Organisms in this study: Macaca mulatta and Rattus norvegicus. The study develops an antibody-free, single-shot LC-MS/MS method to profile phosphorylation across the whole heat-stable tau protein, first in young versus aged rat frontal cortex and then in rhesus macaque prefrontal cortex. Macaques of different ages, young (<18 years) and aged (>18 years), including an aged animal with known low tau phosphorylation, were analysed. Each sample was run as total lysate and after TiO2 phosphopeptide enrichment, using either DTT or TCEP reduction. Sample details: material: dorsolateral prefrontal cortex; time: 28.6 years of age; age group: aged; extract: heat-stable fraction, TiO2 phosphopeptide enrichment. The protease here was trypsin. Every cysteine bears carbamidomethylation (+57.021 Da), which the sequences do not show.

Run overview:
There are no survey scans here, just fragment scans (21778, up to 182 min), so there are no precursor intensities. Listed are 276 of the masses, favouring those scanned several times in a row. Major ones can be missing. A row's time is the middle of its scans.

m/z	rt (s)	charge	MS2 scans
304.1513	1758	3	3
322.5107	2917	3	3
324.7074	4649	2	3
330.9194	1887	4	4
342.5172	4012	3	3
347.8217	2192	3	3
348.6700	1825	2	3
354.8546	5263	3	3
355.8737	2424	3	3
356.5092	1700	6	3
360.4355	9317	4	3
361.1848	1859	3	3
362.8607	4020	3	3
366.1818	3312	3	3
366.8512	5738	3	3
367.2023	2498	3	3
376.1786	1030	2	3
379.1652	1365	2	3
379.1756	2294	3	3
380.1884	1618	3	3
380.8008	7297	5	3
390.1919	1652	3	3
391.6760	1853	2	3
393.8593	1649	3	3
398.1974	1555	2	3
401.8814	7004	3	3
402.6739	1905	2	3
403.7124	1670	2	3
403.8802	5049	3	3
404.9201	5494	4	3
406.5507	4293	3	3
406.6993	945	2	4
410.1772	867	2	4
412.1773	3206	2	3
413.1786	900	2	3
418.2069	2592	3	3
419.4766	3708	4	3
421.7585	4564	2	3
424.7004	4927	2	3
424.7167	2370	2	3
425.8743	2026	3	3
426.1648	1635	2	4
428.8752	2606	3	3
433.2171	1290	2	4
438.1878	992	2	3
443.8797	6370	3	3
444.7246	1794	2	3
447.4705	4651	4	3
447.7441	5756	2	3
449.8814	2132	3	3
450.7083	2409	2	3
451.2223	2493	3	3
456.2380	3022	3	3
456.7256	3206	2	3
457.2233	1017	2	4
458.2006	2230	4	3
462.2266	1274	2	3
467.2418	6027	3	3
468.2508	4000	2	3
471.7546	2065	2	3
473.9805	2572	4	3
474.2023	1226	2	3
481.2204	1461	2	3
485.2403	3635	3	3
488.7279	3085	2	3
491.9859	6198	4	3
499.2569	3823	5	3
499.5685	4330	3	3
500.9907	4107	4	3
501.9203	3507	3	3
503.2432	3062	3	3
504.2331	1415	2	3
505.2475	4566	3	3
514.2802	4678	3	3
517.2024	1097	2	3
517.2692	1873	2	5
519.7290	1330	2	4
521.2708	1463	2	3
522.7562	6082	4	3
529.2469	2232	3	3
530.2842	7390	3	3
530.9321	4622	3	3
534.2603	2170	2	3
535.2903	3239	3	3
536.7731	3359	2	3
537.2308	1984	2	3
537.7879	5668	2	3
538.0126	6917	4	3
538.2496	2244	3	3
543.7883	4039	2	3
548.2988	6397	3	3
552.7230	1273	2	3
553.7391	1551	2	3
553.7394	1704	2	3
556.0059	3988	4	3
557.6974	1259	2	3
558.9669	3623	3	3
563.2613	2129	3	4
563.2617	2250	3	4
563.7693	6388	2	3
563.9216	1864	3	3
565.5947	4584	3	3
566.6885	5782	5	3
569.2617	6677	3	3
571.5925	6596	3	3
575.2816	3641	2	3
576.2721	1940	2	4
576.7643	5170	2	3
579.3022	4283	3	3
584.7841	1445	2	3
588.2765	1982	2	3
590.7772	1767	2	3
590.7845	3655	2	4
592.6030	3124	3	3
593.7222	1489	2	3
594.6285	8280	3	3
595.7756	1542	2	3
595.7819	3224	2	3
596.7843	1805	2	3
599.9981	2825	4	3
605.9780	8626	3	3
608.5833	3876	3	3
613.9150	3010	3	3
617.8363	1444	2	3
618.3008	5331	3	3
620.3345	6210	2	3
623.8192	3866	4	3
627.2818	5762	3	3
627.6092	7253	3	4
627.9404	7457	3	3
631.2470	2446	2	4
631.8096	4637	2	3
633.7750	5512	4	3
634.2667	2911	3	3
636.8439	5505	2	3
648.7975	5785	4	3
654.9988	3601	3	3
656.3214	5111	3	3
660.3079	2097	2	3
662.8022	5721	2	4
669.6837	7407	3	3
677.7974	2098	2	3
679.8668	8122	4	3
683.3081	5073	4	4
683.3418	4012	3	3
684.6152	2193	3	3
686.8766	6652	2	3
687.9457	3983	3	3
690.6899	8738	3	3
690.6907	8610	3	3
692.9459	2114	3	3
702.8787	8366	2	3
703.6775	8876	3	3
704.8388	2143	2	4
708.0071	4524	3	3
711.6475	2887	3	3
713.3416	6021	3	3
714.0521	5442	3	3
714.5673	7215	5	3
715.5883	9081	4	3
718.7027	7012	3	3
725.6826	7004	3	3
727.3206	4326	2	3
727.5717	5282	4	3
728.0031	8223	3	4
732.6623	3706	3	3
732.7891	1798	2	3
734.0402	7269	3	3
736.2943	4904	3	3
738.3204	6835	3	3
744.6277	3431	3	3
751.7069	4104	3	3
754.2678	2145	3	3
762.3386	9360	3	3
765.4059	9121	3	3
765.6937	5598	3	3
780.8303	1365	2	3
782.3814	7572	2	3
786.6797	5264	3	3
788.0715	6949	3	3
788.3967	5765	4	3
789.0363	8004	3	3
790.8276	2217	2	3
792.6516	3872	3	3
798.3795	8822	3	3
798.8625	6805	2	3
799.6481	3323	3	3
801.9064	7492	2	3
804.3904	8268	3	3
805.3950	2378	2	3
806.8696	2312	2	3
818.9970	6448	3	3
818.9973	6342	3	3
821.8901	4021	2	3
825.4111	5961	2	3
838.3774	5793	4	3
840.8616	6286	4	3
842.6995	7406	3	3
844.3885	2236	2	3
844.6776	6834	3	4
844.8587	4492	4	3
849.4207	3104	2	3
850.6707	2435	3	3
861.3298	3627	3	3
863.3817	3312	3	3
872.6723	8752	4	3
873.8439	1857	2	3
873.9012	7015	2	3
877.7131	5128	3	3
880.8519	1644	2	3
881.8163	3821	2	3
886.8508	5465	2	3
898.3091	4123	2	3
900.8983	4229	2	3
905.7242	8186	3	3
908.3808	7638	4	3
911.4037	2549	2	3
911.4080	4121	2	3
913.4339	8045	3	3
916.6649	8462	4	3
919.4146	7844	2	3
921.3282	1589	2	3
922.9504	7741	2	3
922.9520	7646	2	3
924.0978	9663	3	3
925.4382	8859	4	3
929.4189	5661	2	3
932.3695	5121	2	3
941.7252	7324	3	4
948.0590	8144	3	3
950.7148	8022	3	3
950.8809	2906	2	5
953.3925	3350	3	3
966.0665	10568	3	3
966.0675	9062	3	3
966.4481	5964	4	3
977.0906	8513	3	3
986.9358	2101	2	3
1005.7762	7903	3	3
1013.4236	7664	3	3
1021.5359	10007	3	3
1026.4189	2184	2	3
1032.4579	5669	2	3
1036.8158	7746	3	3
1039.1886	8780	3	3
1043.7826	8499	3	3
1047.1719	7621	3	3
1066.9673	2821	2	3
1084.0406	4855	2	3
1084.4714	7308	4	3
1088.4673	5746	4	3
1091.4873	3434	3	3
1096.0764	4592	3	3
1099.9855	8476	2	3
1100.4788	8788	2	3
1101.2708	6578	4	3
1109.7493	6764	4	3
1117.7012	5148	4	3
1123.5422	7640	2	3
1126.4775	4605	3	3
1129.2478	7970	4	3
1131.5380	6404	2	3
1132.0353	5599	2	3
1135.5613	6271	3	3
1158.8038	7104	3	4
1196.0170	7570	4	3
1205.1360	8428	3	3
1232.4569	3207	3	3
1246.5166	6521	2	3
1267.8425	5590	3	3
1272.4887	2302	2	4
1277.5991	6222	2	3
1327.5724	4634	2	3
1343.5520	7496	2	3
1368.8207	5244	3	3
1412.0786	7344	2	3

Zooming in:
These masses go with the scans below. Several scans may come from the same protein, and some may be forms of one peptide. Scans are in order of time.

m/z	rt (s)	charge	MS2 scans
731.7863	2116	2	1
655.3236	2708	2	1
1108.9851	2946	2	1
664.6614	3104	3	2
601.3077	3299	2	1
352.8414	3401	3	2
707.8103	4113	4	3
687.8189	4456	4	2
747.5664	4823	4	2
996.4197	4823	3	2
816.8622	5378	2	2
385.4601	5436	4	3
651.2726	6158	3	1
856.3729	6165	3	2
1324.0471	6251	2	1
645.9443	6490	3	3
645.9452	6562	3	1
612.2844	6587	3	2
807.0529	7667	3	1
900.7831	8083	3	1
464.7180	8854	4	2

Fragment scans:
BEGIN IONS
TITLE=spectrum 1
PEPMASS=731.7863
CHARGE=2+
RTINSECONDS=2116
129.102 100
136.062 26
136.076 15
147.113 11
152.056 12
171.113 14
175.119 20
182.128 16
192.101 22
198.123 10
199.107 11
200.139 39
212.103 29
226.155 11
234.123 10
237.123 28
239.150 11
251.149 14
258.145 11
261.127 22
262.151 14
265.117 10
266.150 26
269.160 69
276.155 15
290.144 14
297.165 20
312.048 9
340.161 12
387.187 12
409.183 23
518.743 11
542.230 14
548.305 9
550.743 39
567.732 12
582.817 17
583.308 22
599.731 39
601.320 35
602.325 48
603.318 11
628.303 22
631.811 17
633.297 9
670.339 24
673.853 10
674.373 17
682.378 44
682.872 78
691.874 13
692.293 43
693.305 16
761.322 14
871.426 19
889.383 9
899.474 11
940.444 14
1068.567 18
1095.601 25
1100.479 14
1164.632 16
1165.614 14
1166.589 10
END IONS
Ranked matches:
1. YTPNQS[Phospho]PGM[Oxidation]ESR: confident, 98%
Explained peaks:
| m/z | ion |
|---|---|
| 136.076 | immonium Y |
| 175.119 | y1 |
| 237.123 | a2 |
| 262.151 | y2 |
| 265.117 | b2 |
| 550.743 | y10-H3PO4++ |
| 567.732 | y10-CH4SO++ |
| 599.731 | y10++ |
| 628.303 | y6-CH4SO |
| 761.322 | y7-H3PO4 |
| 889.383 | y8-H3PO4 |
| 1100.479 | y10-H3PO4 |

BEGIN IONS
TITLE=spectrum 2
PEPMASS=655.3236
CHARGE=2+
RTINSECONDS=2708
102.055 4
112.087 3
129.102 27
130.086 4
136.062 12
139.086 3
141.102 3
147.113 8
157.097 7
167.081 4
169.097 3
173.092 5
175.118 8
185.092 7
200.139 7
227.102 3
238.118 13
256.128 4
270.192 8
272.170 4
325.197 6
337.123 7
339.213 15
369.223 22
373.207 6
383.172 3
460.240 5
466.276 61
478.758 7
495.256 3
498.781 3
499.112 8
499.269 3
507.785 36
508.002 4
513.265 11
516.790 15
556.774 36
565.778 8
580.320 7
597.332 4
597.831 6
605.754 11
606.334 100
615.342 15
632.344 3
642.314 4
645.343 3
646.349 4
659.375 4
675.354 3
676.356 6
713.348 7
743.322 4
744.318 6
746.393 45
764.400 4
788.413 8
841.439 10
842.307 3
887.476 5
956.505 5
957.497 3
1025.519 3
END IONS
Ranked matches:
1. APRPSAPS[Phospho]PPPR: confident, 99%
Explained peaks:
| m/z | ion |
|---|---|
| 112.087 | immonium R-NH3 |
| 141.102 | a2 |
| 157.097 | int. PS-CO |
| 167.081 | int. PS-H2O |
| 169.097 | b2 |
| 175.118 | y1 |
| 185.092 | int. PS |
| 238.118 | int. PSA-H2O |
| 256.128 | int. PSA |
| 272.170 | y2 |
| 325.197 | b3 |
| 369.223 | y3 |
| 466.276 | y4 |
| 580.320 | b6 |
| 606.334 | precursor-H3PO4++ |
| 632.344 | y6-H3PO4 |
| 746.393 | b8-H3PO4 |
| 887.476 | y9-H3PO4 |

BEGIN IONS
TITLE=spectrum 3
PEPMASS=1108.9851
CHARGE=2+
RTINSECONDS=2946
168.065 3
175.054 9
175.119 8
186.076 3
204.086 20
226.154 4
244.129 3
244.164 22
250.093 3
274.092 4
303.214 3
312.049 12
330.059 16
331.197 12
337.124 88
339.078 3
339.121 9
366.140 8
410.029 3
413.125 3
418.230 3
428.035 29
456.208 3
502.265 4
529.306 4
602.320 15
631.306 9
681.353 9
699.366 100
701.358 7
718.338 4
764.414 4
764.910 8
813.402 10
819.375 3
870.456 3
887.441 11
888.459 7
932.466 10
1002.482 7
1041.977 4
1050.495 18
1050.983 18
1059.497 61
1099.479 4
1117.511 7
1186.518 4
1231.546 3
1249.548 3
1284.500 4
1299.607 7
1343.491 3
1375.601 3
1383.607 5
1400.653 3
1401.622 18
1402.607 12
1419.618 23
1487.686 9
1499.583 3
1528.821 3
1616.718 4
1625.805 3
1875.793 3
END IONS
Ranked matches:
1. KSASQESTLS[Phospho]DDSTPPSSSPK via the M+1 peak: fairly confident, 95%
Explained peaks:
| m/z | ion |
|---|---|
| 226.154 | y2-H2O |
| 244.164 | y2 |
| 331.197 | y3 |
| 418.230 | y4 |
| 456.208 | int. PPSSS |
| 502.265 | b5 |
| 602.320 | y6 |
| 631.306 | b6 |
| 681.353 | y7-H2O |
| 699.366 | y7 |
| 718.338 | b7 |
| 819.375 | b8 |
| 887.441 | y9 |
| 932.466 | b9 |
| 1002.482 | y10 |
| 1059.497 | precursor-H3PO4++ |
| 1099.479 | b10 |
| 1117.511 | y11 |
| 1186.518 | y12-H3PO4 |
| 1231.546 | b12-H3PO4 |
| 1284.500 | y12 |
| 1299.607 | y13-H3PO4 |
| 1400.653 | y14-H3PO4 |
| 1419.618 | b14-H3PO4 |
| 1487.686 | y15-H3PO4 |
| 1499.583 | b14-H2O |
| 1616.718 | y16-H3PO4 |

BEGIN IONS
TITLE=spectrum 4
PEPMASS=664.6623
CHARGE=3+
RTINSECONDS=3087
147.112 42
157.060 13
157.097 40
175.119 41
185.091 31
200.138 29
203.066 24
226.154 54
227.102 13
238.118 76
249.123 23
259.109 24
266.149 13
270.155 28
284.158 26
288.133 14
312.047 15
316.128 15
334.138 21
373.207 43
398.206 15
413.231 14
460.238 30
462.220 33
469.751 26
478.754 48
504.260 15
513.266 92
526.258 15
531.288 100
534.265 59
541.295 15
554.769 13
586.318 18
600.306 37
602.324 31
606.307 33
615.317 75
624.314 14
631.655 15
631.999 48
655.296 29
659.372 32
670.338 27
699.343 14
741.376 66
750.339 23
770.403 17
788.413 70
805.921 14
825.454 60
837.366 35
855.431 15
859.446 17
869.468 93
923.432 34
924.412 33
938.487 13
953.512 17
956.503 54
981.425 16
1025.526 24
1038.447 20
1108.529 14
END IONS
Ranked matches: none found

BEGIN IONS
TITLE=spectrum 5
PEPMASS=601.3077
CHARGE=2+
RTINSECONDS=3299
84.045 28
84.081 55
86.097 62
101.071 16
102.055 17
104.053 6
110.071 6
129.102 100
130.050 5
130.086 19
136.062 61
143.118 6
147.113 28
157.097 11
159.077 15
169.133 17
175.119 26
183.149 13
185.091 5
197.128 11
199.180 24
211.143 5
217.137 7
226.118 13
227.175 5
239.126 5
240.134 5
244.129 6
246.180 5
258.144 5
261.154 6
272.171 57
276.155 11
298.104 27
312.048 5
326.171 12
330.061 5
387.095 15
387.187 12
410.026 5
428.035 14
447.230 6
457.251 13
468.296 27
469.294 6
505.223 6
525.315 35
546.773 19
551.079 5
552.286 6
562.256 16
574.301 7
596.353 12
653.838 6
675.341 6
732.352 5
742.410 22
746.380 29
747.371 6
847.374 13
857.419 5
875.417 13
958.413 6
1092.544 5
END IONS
Ranked matches:
1. LLQDVQDENK: confident, 99%
Explained peaks:
| m/z | ion |
|---|---|
| 84.045 | immonium E-H2O |
| 84.081 | immonium K-NH3 |
| 86.097 | immonium L/I |
| 101.071 | immonium Q |
| 102.055 | immonium E |
| 129.102 | y1-H2O |
| 130.086 | y1-NH3 |
| 147.113 | y1 |
| 199.180 | a2 |
| 227.175 | b2 |
| 244.129 | y2-NH3 |
| 261.154 | y2 |
| 505.223 | y4 |
| 732.352 | y6 |
| 847.374 | y7 |
| 958.413 | y8-NH3 |

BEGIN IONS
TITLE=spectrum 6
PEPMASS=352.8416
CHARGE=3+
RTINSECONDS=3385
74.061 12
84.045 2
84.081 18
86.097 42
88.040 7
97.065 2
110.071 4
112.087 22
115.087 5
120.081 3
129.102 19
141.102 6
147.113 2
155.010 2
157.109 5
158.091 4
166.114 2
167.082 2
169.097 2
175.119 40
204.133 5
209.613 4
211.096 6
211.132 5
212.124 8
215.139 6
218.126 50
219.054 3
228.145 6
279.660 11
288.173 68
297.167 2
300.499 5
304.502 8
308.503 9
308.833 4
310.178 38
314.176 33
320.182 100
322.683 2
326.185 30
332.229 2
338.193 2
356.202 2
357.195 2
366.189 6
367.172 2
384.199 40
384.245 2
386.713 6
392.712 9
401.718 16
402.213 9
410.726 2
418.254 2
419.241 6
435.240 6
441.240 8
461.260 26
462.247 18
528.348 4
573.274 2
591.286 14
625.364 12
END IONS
Ranked matches:
1. RASS[Phospho]PFRR: leaning, 80%
2. RAS[Phospho]SPFRR: doubtful, 15%
Explained peaks, assuming the first:
| m/z | ion |
|---|---|
| 112.087 | immonium R-NH3 |
| 120.081 | immonium F |
| 157.109 | y1-H2O |
| 158.091 | b3++ |
| 166.114 | y2++ |
| 175.119 | y1 |
| 228.145 | b2 |
| 279.660 | y4-NH3++ |
| 288.173 | y4++ |
| 297.167 | b3-H2O |
| 320.182 | precursor-H3PO4+++ |
| 322.683 | y5-H3PO4++ |
| 384.199 | b4-H3PO4 |
| 392.712 | b7-H3PO4++ |
| 401.718 | y7-H3PO4++ |
| 461.260 | y3-NH3 |

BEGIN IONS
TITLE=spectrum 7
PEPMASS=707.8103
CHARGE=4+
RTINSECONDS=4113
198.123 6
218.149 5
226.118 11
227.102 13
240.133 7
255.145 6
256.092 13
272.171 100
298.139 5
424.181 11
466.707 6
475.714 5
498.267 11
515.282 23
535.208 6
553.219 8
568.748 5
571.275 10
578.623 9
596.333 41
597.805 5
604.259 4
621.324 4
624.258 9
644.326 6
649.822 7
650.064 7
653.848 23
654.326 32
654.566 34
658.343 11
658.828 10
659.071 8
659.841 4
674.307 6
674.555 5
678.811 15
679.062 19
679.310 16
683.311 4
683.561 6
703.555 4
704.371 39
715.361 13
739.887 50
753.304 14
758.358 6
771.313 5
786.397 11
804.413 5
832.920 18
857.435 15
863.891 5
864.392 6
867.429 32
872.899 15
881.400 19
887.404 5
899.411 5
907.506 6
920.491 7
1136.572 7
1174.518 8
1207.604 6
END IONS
Ranked matches:
1. EDS[Phospho]KEAEKS[Phospho]GEATDGARPQALPEPR: fairly confident, 90%
Explained peaks:
| m/z | ion |
|---|---|
| 198.123 | int. PQ-CO |
| 226.118 | int. PQ |
| 227.102 | int. PE |
| 255.145 | y2-NH3 |
| 272.171 | y2 |
| 498.267 | y4 |
| 596.333 | y11++ |
| 653.848 | y12++ |
| 683.311 | precursor-H3PO4++++ |
| 683.561 | precursor-H3PO4++++ 13C |
| 703.555 | precursor-NH3++++ |
| 704.371 | y13++ |
| 739.887 | y14++ |
| 771.313 | b7-H3PO4 |
| 804.413 | y15++ |
| 832.920 | y16++ |
| 867.429 | y17-H3PO4++ |
| 899.411 | b8-H3PO4 |
| 907.506 | y8 |
Likely co-fragmented peptide: KAEGAATEEEGTPKESEPQAAAEPAEAK, 4+, precursor 707.34. Ions: y2 218.149, y5 515.282, y6 644.326, y7 715.361, y8 786.397, y9 857.435, b9 887.404, b12 1174.518

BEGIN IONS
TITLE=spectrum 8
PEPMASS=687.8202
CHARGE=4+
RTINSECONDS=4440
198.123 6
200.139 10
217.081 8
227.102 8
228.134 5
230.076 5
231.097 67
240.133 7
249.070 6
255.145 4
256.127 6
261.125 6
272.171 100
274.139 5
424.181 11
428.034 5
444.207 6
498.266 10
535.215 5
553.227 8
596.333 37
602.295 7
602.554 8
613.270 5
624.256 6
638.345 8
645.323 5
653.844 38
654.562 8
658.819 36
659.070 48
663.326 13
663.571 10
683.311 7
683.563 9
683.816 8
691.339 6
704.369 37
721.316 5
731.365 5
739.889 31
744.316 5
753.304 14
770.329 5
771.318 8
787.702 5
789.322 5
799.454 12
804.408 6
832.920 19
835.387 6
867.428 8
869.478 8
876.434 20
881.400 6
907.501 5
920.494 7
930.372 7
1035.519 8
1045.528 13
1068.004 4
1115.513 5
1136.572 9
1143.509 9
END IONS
Relative to scan 7, the neutral mass is about 79.96 Da lighter. The peaks in common include scan 7's y4, y8, y11++, y12++, y13++, y14++, y15++ and y16++.
Ranked matches:
1. EDS[Phospho]KEAEKSGEATDGARPQALPEPR: fairly confident, 85%
2. EDSKEAEKS[Phospho]GEATDGARPQALPEPR: doubtful, 15%
Explained peaks, assuming the first:
| m/z | ion |
|---|---|
| 217.081 | a2 |
| 227.102 | int. PE |
| 255.145 | y2-NH3 |
| 272.171 | y2 |
| 498.266 | y4 |
| 596.333 | y11++ |
| 653.844 | y12++ |
| 663.326 | precursor-H3PO4++++ |
| 663.571 | precursor-H3PO4++++ 13C |
| 683.311 | precursor-H2O++++ |
| 683.563 | precursor-NH3++++ |
| 683.816 | precursor-NH3++++ 13C |
| 704.369 | y13++ |
| 739.889 | y14++ |
| 771.318 | b7-H3PO4 |
| 804.408 | y15++ |
| 832.920 | y16++ |
| 835.387 | y23+++ |
| 867.428 | y17-H2O++ |
| 876.434 | y17++ |
| 907.501 | y8 |

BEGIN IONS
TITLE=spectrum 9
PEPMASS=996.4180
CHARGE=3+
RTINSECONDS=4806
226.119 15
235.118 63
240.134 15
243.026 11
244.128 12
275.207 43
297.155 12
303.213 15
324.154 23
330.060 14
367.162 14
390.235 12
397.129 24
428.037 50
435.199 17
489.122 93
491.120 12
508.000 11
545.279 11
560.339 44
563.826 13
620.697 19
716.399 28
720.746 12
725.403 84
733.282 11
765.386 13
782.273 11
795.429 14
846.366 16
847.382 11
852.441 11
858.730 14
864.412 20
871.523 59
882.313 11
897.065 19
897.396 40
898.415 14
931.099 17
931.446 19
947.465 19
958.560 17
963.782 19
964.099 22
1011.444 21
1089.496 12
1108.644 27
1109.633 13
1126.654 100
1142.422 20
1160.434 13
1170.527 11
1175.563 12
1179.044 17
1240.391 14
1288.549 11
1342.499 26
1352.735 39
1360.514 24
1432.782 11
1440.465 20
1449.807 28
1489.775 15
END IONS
Ranked matches:
1. AEPHS[Phospho]EDDSHDAS[Phospho]PPEPASPTIGLDKK: tentative, 55%
2. AEPHSEDDS[Phospho]HDAS[Phospho]PPEPASPTIGLDKK: doubtful, 35%
Explained peaks, assuming the first:
| m/z | ion |
|---|---|
| 235.118 | int. PH |
| 244.128 | int. DK |
| 275.207 | y2 |
| 324.154 | int. PPE |
| 390.235 | y3 |
| 435.199 | b4 |
| 560.339 | y5 |
| 563.826 | y11++ |
| 716.399 | y14-H2O++ |
| 720.746 | b13-H3PO4++ |
| 725.403 | y14++ |
| 795.429 | y16-H3PO4++ |
| 871.523 | y8 |
| 882.313 | b16-H3PO4++ |
| 958.560 | y9 |
| 1108.644 | y11-H2O |
| 1109.633 | y11-NH3 |
| 1126.654 | y11 |
| 1352.735 | y13 |
| 1432.782 | y14-NH3 |
| 1440.465 | b13-H3PO4 |
| 1449.807 | y14 |

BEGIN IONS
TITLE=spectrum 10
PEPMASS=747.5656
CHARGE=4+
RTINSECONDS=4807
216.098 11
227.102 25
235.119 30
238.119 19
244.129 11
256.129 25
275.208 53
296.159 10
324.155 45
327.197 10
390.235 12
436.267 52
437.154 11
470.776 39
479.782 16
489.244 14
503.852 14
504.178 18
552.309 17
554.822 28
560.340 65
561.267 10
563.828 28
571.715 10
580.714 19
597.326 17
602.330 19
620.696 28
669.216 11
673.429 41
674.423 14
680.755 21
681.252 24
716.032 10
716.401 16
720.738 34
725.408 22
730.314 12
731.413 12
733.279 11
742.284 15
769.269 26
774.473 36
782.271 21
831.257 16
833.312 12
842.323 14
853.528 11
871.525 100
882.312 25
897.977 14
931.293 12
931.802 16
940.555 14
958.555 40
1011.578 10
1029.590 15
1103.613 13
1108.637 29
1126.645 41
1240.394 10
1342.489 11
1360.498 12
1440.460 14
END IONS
Ranked matches:
1. AEPHS[Phospho]EDDSHDAS[Phospho]PPEPASPTIGLDKK: tentative, 50%
2. AEPHSEDDS[Phospho]HDAS[Phospho]PPEPASPTIGLDKK: doubtful, 30%
3. AEPHS[Phospho]EDDS[Phospho]HDASPPEPASPTIGLDKK: doubtful, 10%
Explained peaks, assuming the first:
| m/z | ion |
|---|---|
| 227.102 | int. EP |
| 235.119 | int. PH |
| 238.119 | int. PAS-H2O |
| 244.129 | int. DK |
| 256.129 | int. PAS |
| 275.208 | y2 |
| 324.155 | int. PPE |
| 390.235 | y3 |
| 436.267 | y8++ |
| 470.776 | y9-H2O++ |
| 479.782 | y9++ |
| 554.822 | y11-H2O++ |
| 560.340 | y5 |
| 563.828 | y11++ |
| 597.326 | int. PTIGLD |
| 673.429 | y6 |
| 716.401 | y14-H2O++ |
| 720.738 | b13-H3PO4++ |
| 725.408 | y14++ |
| 769.269 | b14-H3PO4++ |
| 774.473 | y7 |
| 871.525 | y8 |
| 882.312 | b16-H3PO4++ |
| 931.293 | b16++ |
| 931.802 | b16++ 13C |
| 940.555 | y9-H2O |
| 958.555 | y9 |
| 1011.578 | y10-H2O |
| 1029.590 | y10 |
| 1108.637 | y11-H2O |
| 1126.645 | y11 |
| 1440.460 | b13-H3PO4 |

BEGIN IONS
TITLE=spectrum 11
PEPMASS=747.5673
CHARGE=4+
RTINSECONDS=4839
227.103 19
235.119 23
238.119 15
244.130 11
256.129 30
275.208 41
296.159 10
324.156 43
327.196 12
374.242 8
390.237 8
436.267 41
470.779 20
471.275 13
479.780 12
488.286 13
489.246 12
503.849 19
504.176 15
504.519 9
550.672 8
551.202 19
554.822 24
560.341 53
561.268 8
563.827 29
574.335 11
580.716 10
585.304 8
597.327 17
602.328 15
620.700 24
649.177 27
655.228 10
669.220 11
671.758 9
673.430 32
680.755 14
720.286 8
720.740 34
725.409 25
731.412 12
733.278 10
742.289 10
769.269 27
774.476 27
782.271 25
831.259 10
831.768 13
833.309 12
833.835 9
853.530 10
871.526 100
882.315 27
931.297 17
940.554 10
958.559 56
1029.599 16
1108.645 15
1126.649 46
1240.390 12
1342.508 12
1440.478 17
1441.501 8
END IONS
Ranked matches:
1. AEPHS[Phospho]EDDSHDAS[Phospho]PPEPASPTIGLDKK: tentative, 50%
2. AEPHSEDDS[Phospho]HDAS[Phospho]PPEPASPTIGLDKK: doubtful, 30%
3. AEPHS[Phospho]EDDS[Phospho]HDASPPEPASPTIGLDKK: doubtful, 10%
Explained peaks, assuming the first:
| m/z | ion |
|---|---|
| 227.103 | int. EP |
| 235.119 | int. PH |
| 238.119 | int. PAS-H2O |
| 244.130 | int. DK |
| 256.129 | int. PAS |
| 275.208 | y2 |
| 324.156 | int. PPE |
| 390.237 | y3 |
| 436.267 | y8++ |
| 470.779 | y9-H2O++ |
| 471.275 | y9-NH3++ |
| 479.780 | y9++ |
| 554.822 | y11-H2O++ |
| 560.341 | y5 |
| 563.827 | y11++ |
| 597.327 | int. PTIGLD |
| 673.430 | y6 |
| 720.740 | b13-H3PO4++ |
| 725.409 | y14++ |
| 769.269 | b14-H3PO4++ |
| 774.476 | y7 |
| 853.530 | y8-H2O |
| 871.526 | y8 |
| 882.315 | b16-H3PO4++ |
| 931.297 | b16++ |
| 940.554 | y9-H2O |
| 958.559 | y9 |
| 1029.599 | y10 |
| 1108.645 | y11-H2O |
| 1126.649 | y11 |
| 1440.478 | b13-H3PO4 |

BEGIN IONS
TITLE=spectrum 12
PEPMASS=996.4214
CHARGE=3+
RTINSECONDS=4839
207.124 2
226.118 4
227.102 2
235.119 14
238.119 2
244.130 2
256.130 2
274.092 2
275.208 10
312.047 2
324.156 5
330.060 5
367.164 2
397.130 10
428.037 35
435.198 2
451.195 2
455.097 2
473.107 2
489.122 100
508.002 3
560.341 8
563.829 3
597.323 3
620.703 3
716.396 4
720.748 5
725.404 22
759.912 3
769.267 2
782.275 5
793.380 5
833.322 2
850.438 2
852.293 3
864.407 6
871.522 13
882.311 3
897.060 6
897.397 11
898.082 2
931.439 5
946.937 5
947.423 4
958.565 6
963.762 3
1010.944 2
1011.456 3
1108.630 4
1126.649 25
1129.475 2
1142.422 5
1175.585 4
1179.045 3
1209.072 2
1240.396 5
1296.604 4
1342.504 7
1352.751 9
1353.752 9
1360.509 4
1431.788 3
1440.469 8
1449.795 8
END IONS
Ranked matches:
1. AEPHS[Phospho]EDDSHDAS[Phospho]PPEPASPTIGLDKK: leaning, 65%
2. AEPHSEDDS[Phospho]HDAS[Phospho]PPEPASPTIGLDKK: doubtful, 25%
Explained peaks, assuming the first:
| m/z | ion |
|---|---|
| 238.119 | int. PAS-H2O |
| 256.130 | int. PAS |
| 275.208 | y2 |
| 324.156 | int. PPE |
| 435.198 | b4 |
| 560.341 | y5 |
| 563.829 | y11++ |
| 597.323 | int. PTIGLD |
| 716.396 | y14-H2O++ |
| 720.748 | b13-H3PO4++ |
| 725.404 | y14++ |
| 759.912 | y15-H3PO4++ |
| 769.267 | b14-H3PO4++ |
| 871.522 | y8 |
| 882.311 | b16-H3PO4++ |
| 958.565 | y9 |
| 963.762 | precursor-H3PO4+++ |
| 1108.630 | y11-H2O |
| 1126.649 | y11 |
| 1352.751 | y13 |
| 1353.752 | y13 13C |
| 1431.788 | y14-H2O |
| 1440.469 | b13-H3PO4 |
| 1449.795 | y14 |

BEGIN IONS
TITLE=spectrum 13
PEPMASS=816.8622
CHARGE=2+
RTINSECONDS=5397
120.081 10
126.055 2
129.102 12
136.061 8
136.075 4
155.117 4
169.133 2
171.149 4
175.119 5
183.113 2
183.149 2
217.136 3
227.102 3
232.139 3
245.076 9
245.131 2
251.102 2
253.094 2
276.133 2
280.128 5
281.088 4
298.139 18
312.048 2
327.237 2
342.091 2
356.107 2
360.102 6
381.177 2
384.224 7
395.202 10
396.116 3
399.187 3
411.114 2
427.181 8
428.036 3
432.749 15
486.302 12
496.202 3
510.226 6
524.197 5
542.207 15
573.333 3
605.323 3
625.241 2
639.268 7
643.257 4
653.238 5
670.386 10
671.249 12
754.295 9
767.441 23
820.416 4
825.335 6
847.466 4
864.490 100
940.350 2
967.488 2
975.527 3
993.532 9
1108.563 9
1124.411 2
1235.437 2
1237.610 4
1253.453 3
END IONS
Ranked matches:
1. S[Phospho]LDEDEPPPSPLTR: confident, 99%
Explained peaks:
| m/z | ion |
|---|---|
| 175.119 | y1 |
| 183.113 | b2-H3PO4 |
| 227.102 | int. EP |
| 245.076 | int. DE |
| 253.094 | a2 |
| 281.088 | b2 |
| 298.139 | b3-H3PO4 |
| 342.091 | int. DED-H2O |
| 360.102 | int. DED |
| 384.224 | y7++ |
| 396.116 | b3 |
| 427.181 | b4-H3PO4 |
| 432.749 | y8++ |
| 486.302 | y4 |
| 542.207 | b5-H3PO4 |
| 573.333 | y5 |
| 670.386 | y6 |
| 671.249 | b6-H3PO4 |
| 767.441 | y7 |
| 847.466 | y8-NH3 |
| 864.490 | y8 |
| 975.527 | y9-H2O |
| 993.532 | y9 |
| 1108.563 | y10 |
| 1237.610 | y11 |

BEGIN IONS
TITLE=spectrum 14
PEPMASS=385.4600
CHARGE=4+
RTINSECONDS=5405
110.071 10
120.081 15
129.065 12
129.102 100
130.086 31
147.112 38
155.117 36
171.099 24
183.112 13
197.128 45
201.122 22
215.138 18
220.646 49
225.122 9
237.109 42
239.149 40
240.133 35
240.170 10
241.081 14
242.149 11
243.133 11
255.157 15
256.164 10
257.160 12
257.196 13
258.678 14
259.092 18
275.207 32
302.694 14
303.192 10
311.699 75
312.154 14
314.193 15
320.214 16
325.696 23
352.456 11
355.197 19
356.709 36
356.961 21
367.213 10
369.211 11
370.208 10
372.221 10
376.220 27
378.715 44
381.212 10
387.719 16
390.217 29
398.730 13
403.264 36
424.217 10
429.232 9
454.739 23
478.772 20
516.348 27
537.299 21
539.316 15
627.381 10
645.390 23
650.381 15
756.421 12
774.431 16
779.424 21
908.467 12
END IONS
Ranked matches:
1. ELKDLLT[Phospho]ELQKK via the M+1 peak: confident, 98%
Explained peaks:
| m/z | ion |
|---|---|
| 129.102 | y1-H2O |
| 130.086 | y1-NH3 |
| 147.112 | y1 |
| 215.138 | a2 |
| 225.122 | b2-H2O |
| 243.133 | b2 |
| 257.196 | y2-H2O |
| 258.678 | y4++ |
| 275.207 | y2 |
| 314.193 | y5-H2O++ |
| 403.264 | y3 |
| 516.348 | y4 |
| 627.381 | y5-H2O |
| 645.390 | y5 |

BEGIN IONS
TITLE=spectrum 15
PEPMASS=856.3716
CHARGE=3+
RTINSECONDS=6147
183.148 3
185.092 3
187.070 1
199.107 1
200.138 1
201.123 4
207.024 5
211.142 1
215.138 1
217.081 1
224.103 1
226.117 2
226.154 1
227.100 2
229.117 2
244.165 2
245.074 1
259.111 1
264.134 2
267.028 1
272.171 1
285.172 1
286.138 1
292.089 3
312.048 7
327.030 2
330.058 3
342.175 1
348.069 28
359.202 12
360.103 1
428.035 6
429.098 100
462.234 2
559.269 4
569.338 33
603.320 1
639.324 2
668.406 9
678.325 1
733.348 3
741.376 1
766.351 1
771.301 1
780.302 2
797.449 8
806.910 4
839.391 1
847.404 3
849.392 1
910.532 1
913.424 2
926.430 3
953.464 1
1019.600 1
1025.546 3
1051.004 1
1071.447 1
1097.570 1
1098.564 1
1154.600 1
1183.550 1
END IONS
Ranked matches:
1. VADAKGDS[Phospho]ESEEDEDLEVPIPSR: tentative, 45%
2. VADAKGDSES[Phospho]EEDEDLEVPIPSR: tentative, 45%
Explained peaks, assuming the first:
| m/z | ion |
|---|---|
| 285.172 | y5++ |
| 286.138 | b3 |
| 342.175 | y3-NH3 |
| 359.202 | y3 |
| 360.103 | int. DED |
| 569.338 | y5 |
| 668.406 | y6 |
| 780.302 | b15-H3PO4++ |
| 797.449 | y7 |
| 910.532 | y8 |
| 1071.447 | b11-H3PO4 |
| 1154.600 | y10 |

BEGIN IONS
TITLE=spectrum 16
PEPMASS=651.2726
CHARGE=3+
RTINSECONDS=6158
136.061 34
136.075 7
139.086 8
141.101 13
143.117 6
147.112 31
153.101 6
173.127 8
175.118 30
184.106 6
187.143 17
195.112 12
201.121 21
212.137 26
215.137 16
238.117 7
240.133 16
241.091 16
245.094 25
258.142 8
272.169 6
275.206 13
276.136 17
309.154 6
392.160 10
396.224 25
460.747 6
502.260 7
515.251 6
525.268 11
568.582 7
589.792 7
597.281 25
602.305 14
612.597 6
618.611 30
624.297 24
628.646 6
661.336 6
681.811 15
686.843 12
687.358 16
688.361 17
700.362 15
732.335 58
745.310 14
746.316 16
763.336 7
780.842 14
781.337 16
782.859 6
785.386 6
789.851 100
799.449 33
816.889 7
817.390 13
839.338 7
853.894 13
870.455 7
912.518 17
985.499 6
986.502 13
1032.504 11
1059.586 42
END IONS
Ranked matches:
1. M[Oxidation]KDTDS[Phospho]EEEIREAFR: confident, 99%
Explained peaks:
| m/z | ion |
|---|---|
| 175.118 | y1 |
| 212.137 | b2-CH4SO |
| 276.136 | b2 |
| 396.224 | y6++ |
| 460.747 | y7++ |
| 525.268 | y8++ |
| 589.792 | y9++ |
| 618.611 | precursor-H3PO4+++ |
| 624.297 | y10-H3PO4++ |
| 661.336 | y5-NH3 |
| 681.811 | y11-H3PO4++ |
| 732.335 | y12-H3PO4++ |
| 789.851 | y13-H3PO4++ |
| 853.894 | y14-H3PO4++ |
| 1032.504 | y8-NH3 |

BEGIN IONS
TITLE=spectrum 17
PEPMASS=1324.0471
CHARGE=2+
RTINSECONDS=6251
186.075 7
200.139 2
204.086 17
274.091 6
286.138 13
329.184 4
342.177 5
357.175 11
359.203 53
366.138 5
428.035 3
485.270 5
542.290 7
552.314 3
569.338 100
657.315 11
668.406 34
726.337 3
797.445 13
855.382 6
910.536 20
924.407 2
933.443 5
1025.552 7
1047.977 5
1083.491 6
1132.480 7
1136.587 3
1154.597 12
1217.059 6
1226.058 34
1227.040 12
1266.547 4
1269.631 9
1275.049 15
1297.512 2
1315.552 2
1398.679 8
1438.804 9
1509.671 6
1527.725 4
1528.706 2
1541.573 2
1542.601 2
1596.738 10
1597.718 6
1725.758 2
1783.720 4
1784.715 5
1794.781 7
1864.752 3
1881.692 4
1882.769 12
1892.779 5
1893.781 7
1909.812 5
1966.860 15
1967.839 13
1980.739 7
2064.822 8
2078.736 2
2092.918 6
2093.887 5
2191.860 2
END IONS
Ranked matches:
1. VADAKGDS[Phospho]ES[Phospho]EEDEDLEVPIPSR: fairly confident, 90%
Explained peaks:
| m/z | ion |
|---|---|
| 200.139 | int. AK |
| 286.138 | b3 |
| 342.177 | y3-NH3 |
| 357.175 | b4 |
| 359.203 | y3 |
| 485.270 | b5 |
| 542.290 | b6 |
| 552.314 | y5-NH3 |
| 569.338 | y5 |
| 657.315 | b7 |
| 668.406 | y6 |
| 726.337 | b8-H3PO4 |
| 797.445 | y7 |
| 855.382 | b9-H3PO4 |
| 910.536 | y8 |
| 1025.552 | y9 |
| 1132.480 | y20-H3PO4++ |
| 1136.587 | y10-H2O |
| 1154.597 | y10 |
| 1269.631 | y11 |
| 1275.049 | precursor-H3PO4++ |
| 1398.679 | y12 |
| 1527.725 | y13 |
| 1596.738 | y14-H3PO4 |
| 1725.758 | y15-H3PO4 |
| 1881.692 | b17-H3PO4 |
| 1892.779 | y16-H3PO4 |
| 1893.781 | y16-H3PO4 13C |
| 1980.739 | b18-H3PO4 |
| 2064.822 | y18-H3PO4 |
| 2078.736 | b18 |

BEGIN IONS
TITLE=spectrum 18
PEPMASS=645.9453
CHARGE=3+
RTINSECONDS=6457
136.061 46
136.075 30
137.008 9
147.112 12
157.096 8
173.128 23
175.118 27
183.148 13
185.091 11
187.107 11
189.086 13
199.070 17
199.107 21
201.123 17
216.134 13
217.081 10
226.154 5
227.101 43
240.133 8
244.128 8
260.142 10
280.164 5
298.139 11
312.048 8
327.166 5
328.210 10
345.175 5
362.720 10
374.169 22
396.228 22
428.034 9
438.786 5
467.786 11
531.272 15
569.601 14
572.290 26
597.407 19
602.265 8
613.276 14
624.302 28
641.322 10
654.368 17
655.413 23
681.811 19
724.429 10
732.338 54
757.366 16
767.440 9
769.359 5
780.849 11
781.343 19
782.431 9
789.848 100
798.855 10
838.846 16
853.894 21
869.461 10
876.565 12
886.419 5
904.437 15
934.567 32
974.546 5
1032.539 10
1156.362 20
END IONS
Ranked matches:
1. MKDTDS[Phospho]EEEIREAFR: confident, 98%
Explained peaks:
| m/z | ion |
|---|---|
| 175.118 | y1 |
| 260.142 | b2 |
| 327.166 | int. KDT-H2O |
| 345.175 | int. KDT |
| 396.228 | y6++ |
| 602.265 | y14+++ |
| 624.302 | y10-H3PO4++ |
| 681.811 | y11-H3PO4++ |
| 732.338 | y12-H3PO4++ |
| 789.848 | y13-H3PO4++ |
| 838.846 | y13++ |
| 853.894 | y14-H3PO4++ |

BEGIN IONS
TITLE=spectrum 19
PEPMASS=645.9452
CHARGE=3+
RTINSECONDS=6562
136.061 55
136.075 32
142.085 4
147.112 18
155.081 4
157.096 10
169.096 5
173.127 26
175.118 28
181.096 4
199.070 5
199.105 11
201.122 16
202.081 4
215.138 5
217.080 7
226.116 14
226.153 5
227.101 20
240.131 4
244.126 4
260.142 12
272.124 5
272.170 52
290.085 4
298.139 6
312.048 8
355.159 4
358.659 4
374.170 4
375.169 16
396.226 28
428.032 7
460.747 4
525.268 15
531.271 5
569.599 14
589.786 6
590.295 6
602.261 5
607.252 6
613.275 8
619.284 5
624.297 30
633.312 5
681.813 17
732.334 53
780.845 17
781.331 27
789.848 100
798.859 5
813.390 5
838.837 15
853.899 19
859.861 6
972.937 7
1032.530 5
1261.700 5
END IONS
The same precursor as scan 18, but 2 min later. The peaks in common include scan 18's b2, y1, y6++, y13++ and y14+++.
Ranked matches:
1. MKDTDS[Phospho]EEEIREAFR: confident, 98%
Explained peaks:
| m/z | ion |
|---|---|
| 175.118 | y1 |
| 199.070 | int. DT-H2O |
| 217.080 | int. DT |
| 244.126 | int. KD |
| 260.142 | b2 |
| 375.169 | b3 |
| 396.226 | y6++ |
| 460.747 | y7++ |
| 525.268 | y8++ |
| 589.786 | y9++ |
| 602.261 | y14+++ |
| 613.275 | precursor-H3PO4+++ |
| 624.297 | y10-H3PO4++ |
| 681.813 | y11-H3PO4++ |
| 732.334 | y12-H3PO4++ |
| 781.331 | y12++ |
| 789.848 | y13-H3PO4++ |
| 838.837 | y13++ |
| 853.899 | y14-H3PO4++ |

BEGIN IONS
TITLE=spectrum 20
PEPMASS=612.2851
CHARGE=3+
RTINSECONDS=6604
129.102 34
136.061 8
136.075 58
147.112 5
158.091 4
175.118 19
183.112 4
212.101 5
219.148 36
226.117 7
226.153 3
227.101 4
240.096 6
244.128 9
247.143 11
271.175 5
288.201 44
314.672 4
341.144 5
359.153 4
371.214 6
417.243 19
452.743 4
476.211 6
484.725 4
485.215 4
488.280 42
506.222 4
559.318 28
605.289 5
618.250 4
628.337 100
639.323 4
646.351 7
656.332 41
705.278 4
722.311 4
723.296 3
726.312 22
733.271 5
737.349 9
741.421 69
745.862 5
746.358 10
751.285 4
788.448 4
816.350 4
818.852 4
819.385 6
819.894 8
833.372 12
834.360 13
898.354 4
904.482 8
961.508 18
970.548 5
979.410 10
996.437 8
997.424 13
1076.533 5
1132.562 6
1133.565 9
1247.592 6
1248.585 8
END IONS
Ranked matches:
1. VFDKDGNGYIS[Phospho]AAELR: confident, 99%
Explained peaks:
| m/z | ion |
|---|---|
| 136.075 | immonium Y |
| 158.091 | y1-NH3 |
| 175.118 | y1 |
| 219.148 | a2 |
| 244.128 | int. DK |
| 247.143 | b2 |
| 271.175 | y2-NH3 |
| 288.201 | y2 |
| 314.672 | y6-H3PO4++ |
| 359.153 | int. DKD |
| 371.214 | y7-H3PO4++ |
| 417.243 | y3 |
| 452.743 | y8-H3PO4++ |
| 488.280 | y4 |
| 506.222 | int. FDKD |
| 559.318 | y5 |
| 605.289 | b5 |
| 628.337 | y6-H3PO4 |
| 726.312 | y6 |
| 741.421 | y7-H3PO4 |
| 745.862 | y14-H3PO4++ |
| 816.350 | b8-NH3 |
| 833.372 | b8 |
| 904.482 | y8-H3PO4 |
| 961.508 | y9-H3PO4 |
| 979.410 | b9-NH3 |
| 996.437 | b9 |
| 1132.562 | y11-H3PO4 |
| 1247.592 | y12-H3PO4 |
| 1248.585 | y12-H3PO4 13C |

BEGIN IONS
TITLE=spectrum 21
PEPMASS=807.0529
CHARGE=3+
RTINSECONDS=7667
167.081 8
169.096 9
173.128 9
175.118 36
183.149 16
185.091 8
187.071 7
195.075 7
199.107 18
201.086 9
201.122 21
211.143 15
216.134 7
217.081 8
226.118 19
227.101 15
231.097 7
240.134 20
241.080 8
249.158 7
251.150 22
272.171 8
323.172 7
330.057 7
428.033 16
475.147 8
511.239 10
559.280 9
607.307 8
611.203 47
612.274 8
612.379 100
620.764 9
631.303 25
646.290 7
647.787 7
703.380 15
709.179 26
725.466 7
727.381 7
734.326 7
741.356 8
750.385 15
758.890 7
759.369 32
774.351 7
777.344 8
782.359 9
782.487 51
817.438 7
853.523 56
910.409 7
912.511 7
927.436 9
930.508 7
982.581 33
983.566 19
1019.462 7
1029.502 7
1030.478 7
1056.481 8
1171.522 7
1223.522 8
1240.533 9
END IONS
Ranked matches:
1. QGWRPSSQEDS[Phospho]VEAGLPLQVR: confident, 99%
Explained peaks:
| m/z | ion |
|---|---|
| 175.118 | y1 |
| 511.239 | b4-NH3 |
| 607.307 | b5-H2O |
| 612.379 | y5 |
| 620.764 | b11-H3PO4++ |
| 725.466 | y6 |
| 782.359 | b7-NH3 |
| 782.487 | y7 |
| 853.523 | y8 |
| 910.409 | b8-NH3 |
| 927.436 | b8 |
| 982.581 | y9 |
| 1056.481 | b9 |
| 1171.522 | b10 |
| 1240.533 | b11-H3PO4 |

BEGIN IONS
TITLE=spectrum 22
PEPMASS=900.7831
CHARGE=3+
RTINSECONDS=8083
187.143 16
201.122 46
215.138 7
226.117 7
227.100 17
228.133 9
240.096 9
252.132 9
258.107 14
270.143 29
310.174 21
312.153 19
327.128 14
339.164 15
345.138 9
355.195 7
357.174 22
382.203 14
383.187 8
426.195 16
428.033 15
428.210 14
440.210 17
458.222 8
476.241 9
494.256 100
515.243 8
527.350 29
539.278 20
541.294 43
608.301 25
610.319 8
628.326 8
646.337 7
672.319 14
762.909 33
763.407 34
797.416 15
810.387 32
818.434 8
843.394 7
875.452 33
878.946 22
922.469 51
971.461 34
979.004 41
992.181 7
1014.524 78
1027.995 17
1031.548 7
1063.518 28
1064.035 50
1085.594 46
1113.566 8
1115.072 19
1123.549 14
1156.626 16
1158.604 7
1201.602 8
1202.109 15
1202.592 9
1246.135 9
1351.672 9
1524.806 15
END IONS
Ranked matches:
1. LSSSTVAISYS[Phospho]PDRAPLGPLNPSYK: confident, 99%
Explained peaks:
| m/z | ion |
|---|---|
| 201.122 | b2 |
| 228.133 | int. LN |
| 270.143 | b3-H2O |
| 310.174 | y2 |
| 357.174 | b4-H2O |
| 458.222 | b5-H2O |
| 494.256 | y4 |
| 608.301 | y5 |
| 628.326 | b7-H2O |
| 646.337 | b7 |
| 762.909 | y14++ |
| 763.407 | y14++ 13C |
| 797.416 | y15-H3PO4++ |
| 818.434 | y7 |
| 875.452 | y8 |
| 878.946 | y16-H3PO4++ |
| 922.469 | y17-H3PO4++ |
| 971.461 | y17++ |
| 979.004 | y18-H3PO4++ |
| 1014.524 | y19-H3PO4++ |
| 1027.995 | y18++ |
| 1063.518 | y19++ |
| 1085.594 | y10 |
| 1156.626 | y11 |
| 1201.602 | y23-H3PO4++ |
| 1202.109 | y23-H3PO4++ 13C |
| 1524.806 | y14 |

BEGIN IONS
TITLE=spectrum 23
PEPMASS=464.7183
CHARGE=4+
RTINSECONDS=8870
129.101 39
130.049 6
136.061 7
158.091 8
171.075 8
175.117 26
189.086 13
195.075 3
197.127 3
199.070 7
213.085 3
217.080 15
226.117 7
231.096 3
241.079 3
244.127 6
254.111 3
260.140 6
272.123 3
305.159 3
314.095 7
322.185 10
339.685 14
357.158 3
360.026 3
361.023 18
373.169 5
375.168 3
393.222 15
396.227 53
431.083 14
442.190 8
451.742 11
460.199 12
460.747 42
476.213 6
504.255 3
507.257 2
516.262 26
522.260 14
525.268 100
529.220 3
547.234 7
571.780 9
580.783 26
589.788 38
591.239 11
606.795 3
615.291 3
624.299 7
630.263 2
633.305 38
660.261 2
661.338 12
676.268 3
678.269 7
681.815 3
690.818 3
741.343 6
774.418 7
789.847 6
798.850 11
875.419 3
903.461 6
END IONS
Against scan 19, the neutral mass is about 79.97 Da lighter. Recurring here: scan 19's b2, b3, y1, y6++, y7++, y8++ and y9++. Shifted by that mass, divided by the ion's charge: that scan's y12++ to 741.343, y13++ to 798.850.
Ranked matches:
1. MKDTDSEEEIREAFR: confident, 99%
Explained peaks:
| m/z | ion |
|---|---|
| 158.091 | y1-NH3 |
| 175.117 | y1 |
| 189.086 | int. DT-CO |
| 199.070 | int. DT-H2O |
| 217.080 | int. DT |
| 244.127 | int. KD |
| 260.140 | b2 |
| 305.159 | y2-NH3 |
| 322.185 | y2 |
| 339.685 | y5++ |
| 357.158 | b3-H2O |
| 375.168 | b3 |
| 393.222 | y3 |
| 396.227 | y6++ |
| 451.742 | y7-H2O++ |
| 460.199 | int. KDTD |
| 460.747 | y7++ |
| 476.213 | b4 |
| 504.255 | y4-H2O |
| 516.262 | y8-H2O++ |
| 522.260 | y4 |
| 525.268 | y8++ |
| 580.783 | y9-H2O++ |
| 589.788 | y9++ |
| 591.239 | b5 |
| 624.299 | y10-H2O++ |
| 633.305 | y10++ |
| 660.261 | b6-H2O |
| 661.338 | y5-NH3 |
| 678.269 | b6 |
| 681.815 | y11-H2O++ |
| 690.818 | y11++ |
| 741.343 | y12++ |
| 774.418 | y6-NH3 |
| 789.847 | y13-H2O++ |
| 798.850 | y13++ |
| 903.461 | y7-NH3 |

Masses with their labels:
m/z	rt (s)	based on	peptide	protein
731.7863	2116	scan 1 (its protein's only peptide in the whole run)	YTPNQS[Phospho]PGM[Oxidation]ESR	GPRIN1 (rests on one peptide)
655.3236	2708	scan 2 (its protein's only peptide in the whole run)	APRPSAPS[Phospho]PPPR	LYSMD2 (rests on one peptide)
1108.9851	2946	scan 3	KSASQESTLS[Phospho]DDSTPPSSSPK via the M+1 peak	SAMD14
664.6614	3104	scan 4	no label	-
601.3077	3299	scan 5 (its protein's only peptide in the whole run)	LLQDVQDENK	KTN1 (rests on one peptide)
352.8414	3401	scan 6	RASS[Phospho]PFRR (site uncertain)	NOLC1
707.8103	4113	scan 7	EDS[Phospho]KEAEKS[Phospho]GEATDGARPQALPEPR	CHGA
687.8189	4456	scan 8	EDS[Phospho]KEAEKSGEATDGARPQALPEPR (site uncertain)	CHGA
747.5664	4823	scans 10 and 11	AEPHS[Phospho]EDDSHDAS[Phospho]PPEPASPTIGLDKK (site uncertain)	a variant or close relative of SAMD14
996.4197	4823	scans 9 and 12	AEPHS[Phospho]EDDSHDAS[Phospho]PPEPASPTIGLDKK (site uncertain)	a variant or close relative of SAMD14
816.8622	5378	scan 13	S[Phospho]LDEDEPPPSPLTR	SAMD14
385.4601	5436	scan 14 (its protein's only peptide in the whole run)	ELKDLLT[Phospho]ELQKK via the M+1 peak	KTN1 (rests on one peptide)
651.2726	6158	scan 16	M[Oxidation]KDTDS[Phospho]EEEIREAFR	Calm1 (or a close relative)
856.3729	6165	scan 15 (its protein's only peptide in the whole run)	VADAKGDS[Phospho]ESEEDEDLEVPIPSR (site uncertain)	PRKAR2A (rests on one peptide)
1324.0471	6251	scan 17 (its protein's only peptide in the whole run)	VADAKGDS[Phospho]ES[Phospho]EEDEDLEVPIPSR	PRKAR2A (rests on one peptide)
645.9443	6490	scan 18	MKDTDS[Phospho]EEEIREAFR	Calm1 (or a close relative)
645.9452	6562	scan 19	MKDTDS[Phospho]EEEIREAFR	Calm1 (or a close relative)
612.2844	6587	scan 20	VFDKDGNGYIS[Phospho]AAELR	Calm1
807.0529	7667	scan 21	QGWRPSSQEDS[Phospho]VEAGLPLQVR	CHGA
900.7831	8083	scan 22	LSSSTVAISYS[Phospho]PDRAPLGPLNPSYK	MAP7D2
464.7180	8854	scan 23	MKDTDSEEEIREAFR	Calm1 (or a close relative)

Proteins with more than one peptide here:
- Scans 3, 9, 10, 11, 12 and 13: 3 peptides of Sterile alpha motif domain containing 14 (SAMD14, A0A5F8APV6) or of its close relatives.
- Scans 5 and 14: 2 peptides of Kinectin 1 (KTN1, A0A1D5R536). These scans cover residues 962-971 and 1229-1240 of its 1357 residues.
- Scans 7, 8 and 21: 2 peptides of Chromogranin-A (CHGA, H9FPA7). These scans cover residues 134-158 and 393-413 of its 458 residues.
- Scans 16, 18, 19, 20 and 23: 2 peptides of Calmodulin-1 (Calm1, P0DP29, Rattus norvegicus). These scans cover residues 77-107 of its 149 residues. 1 of the peptides could also come from a close relative.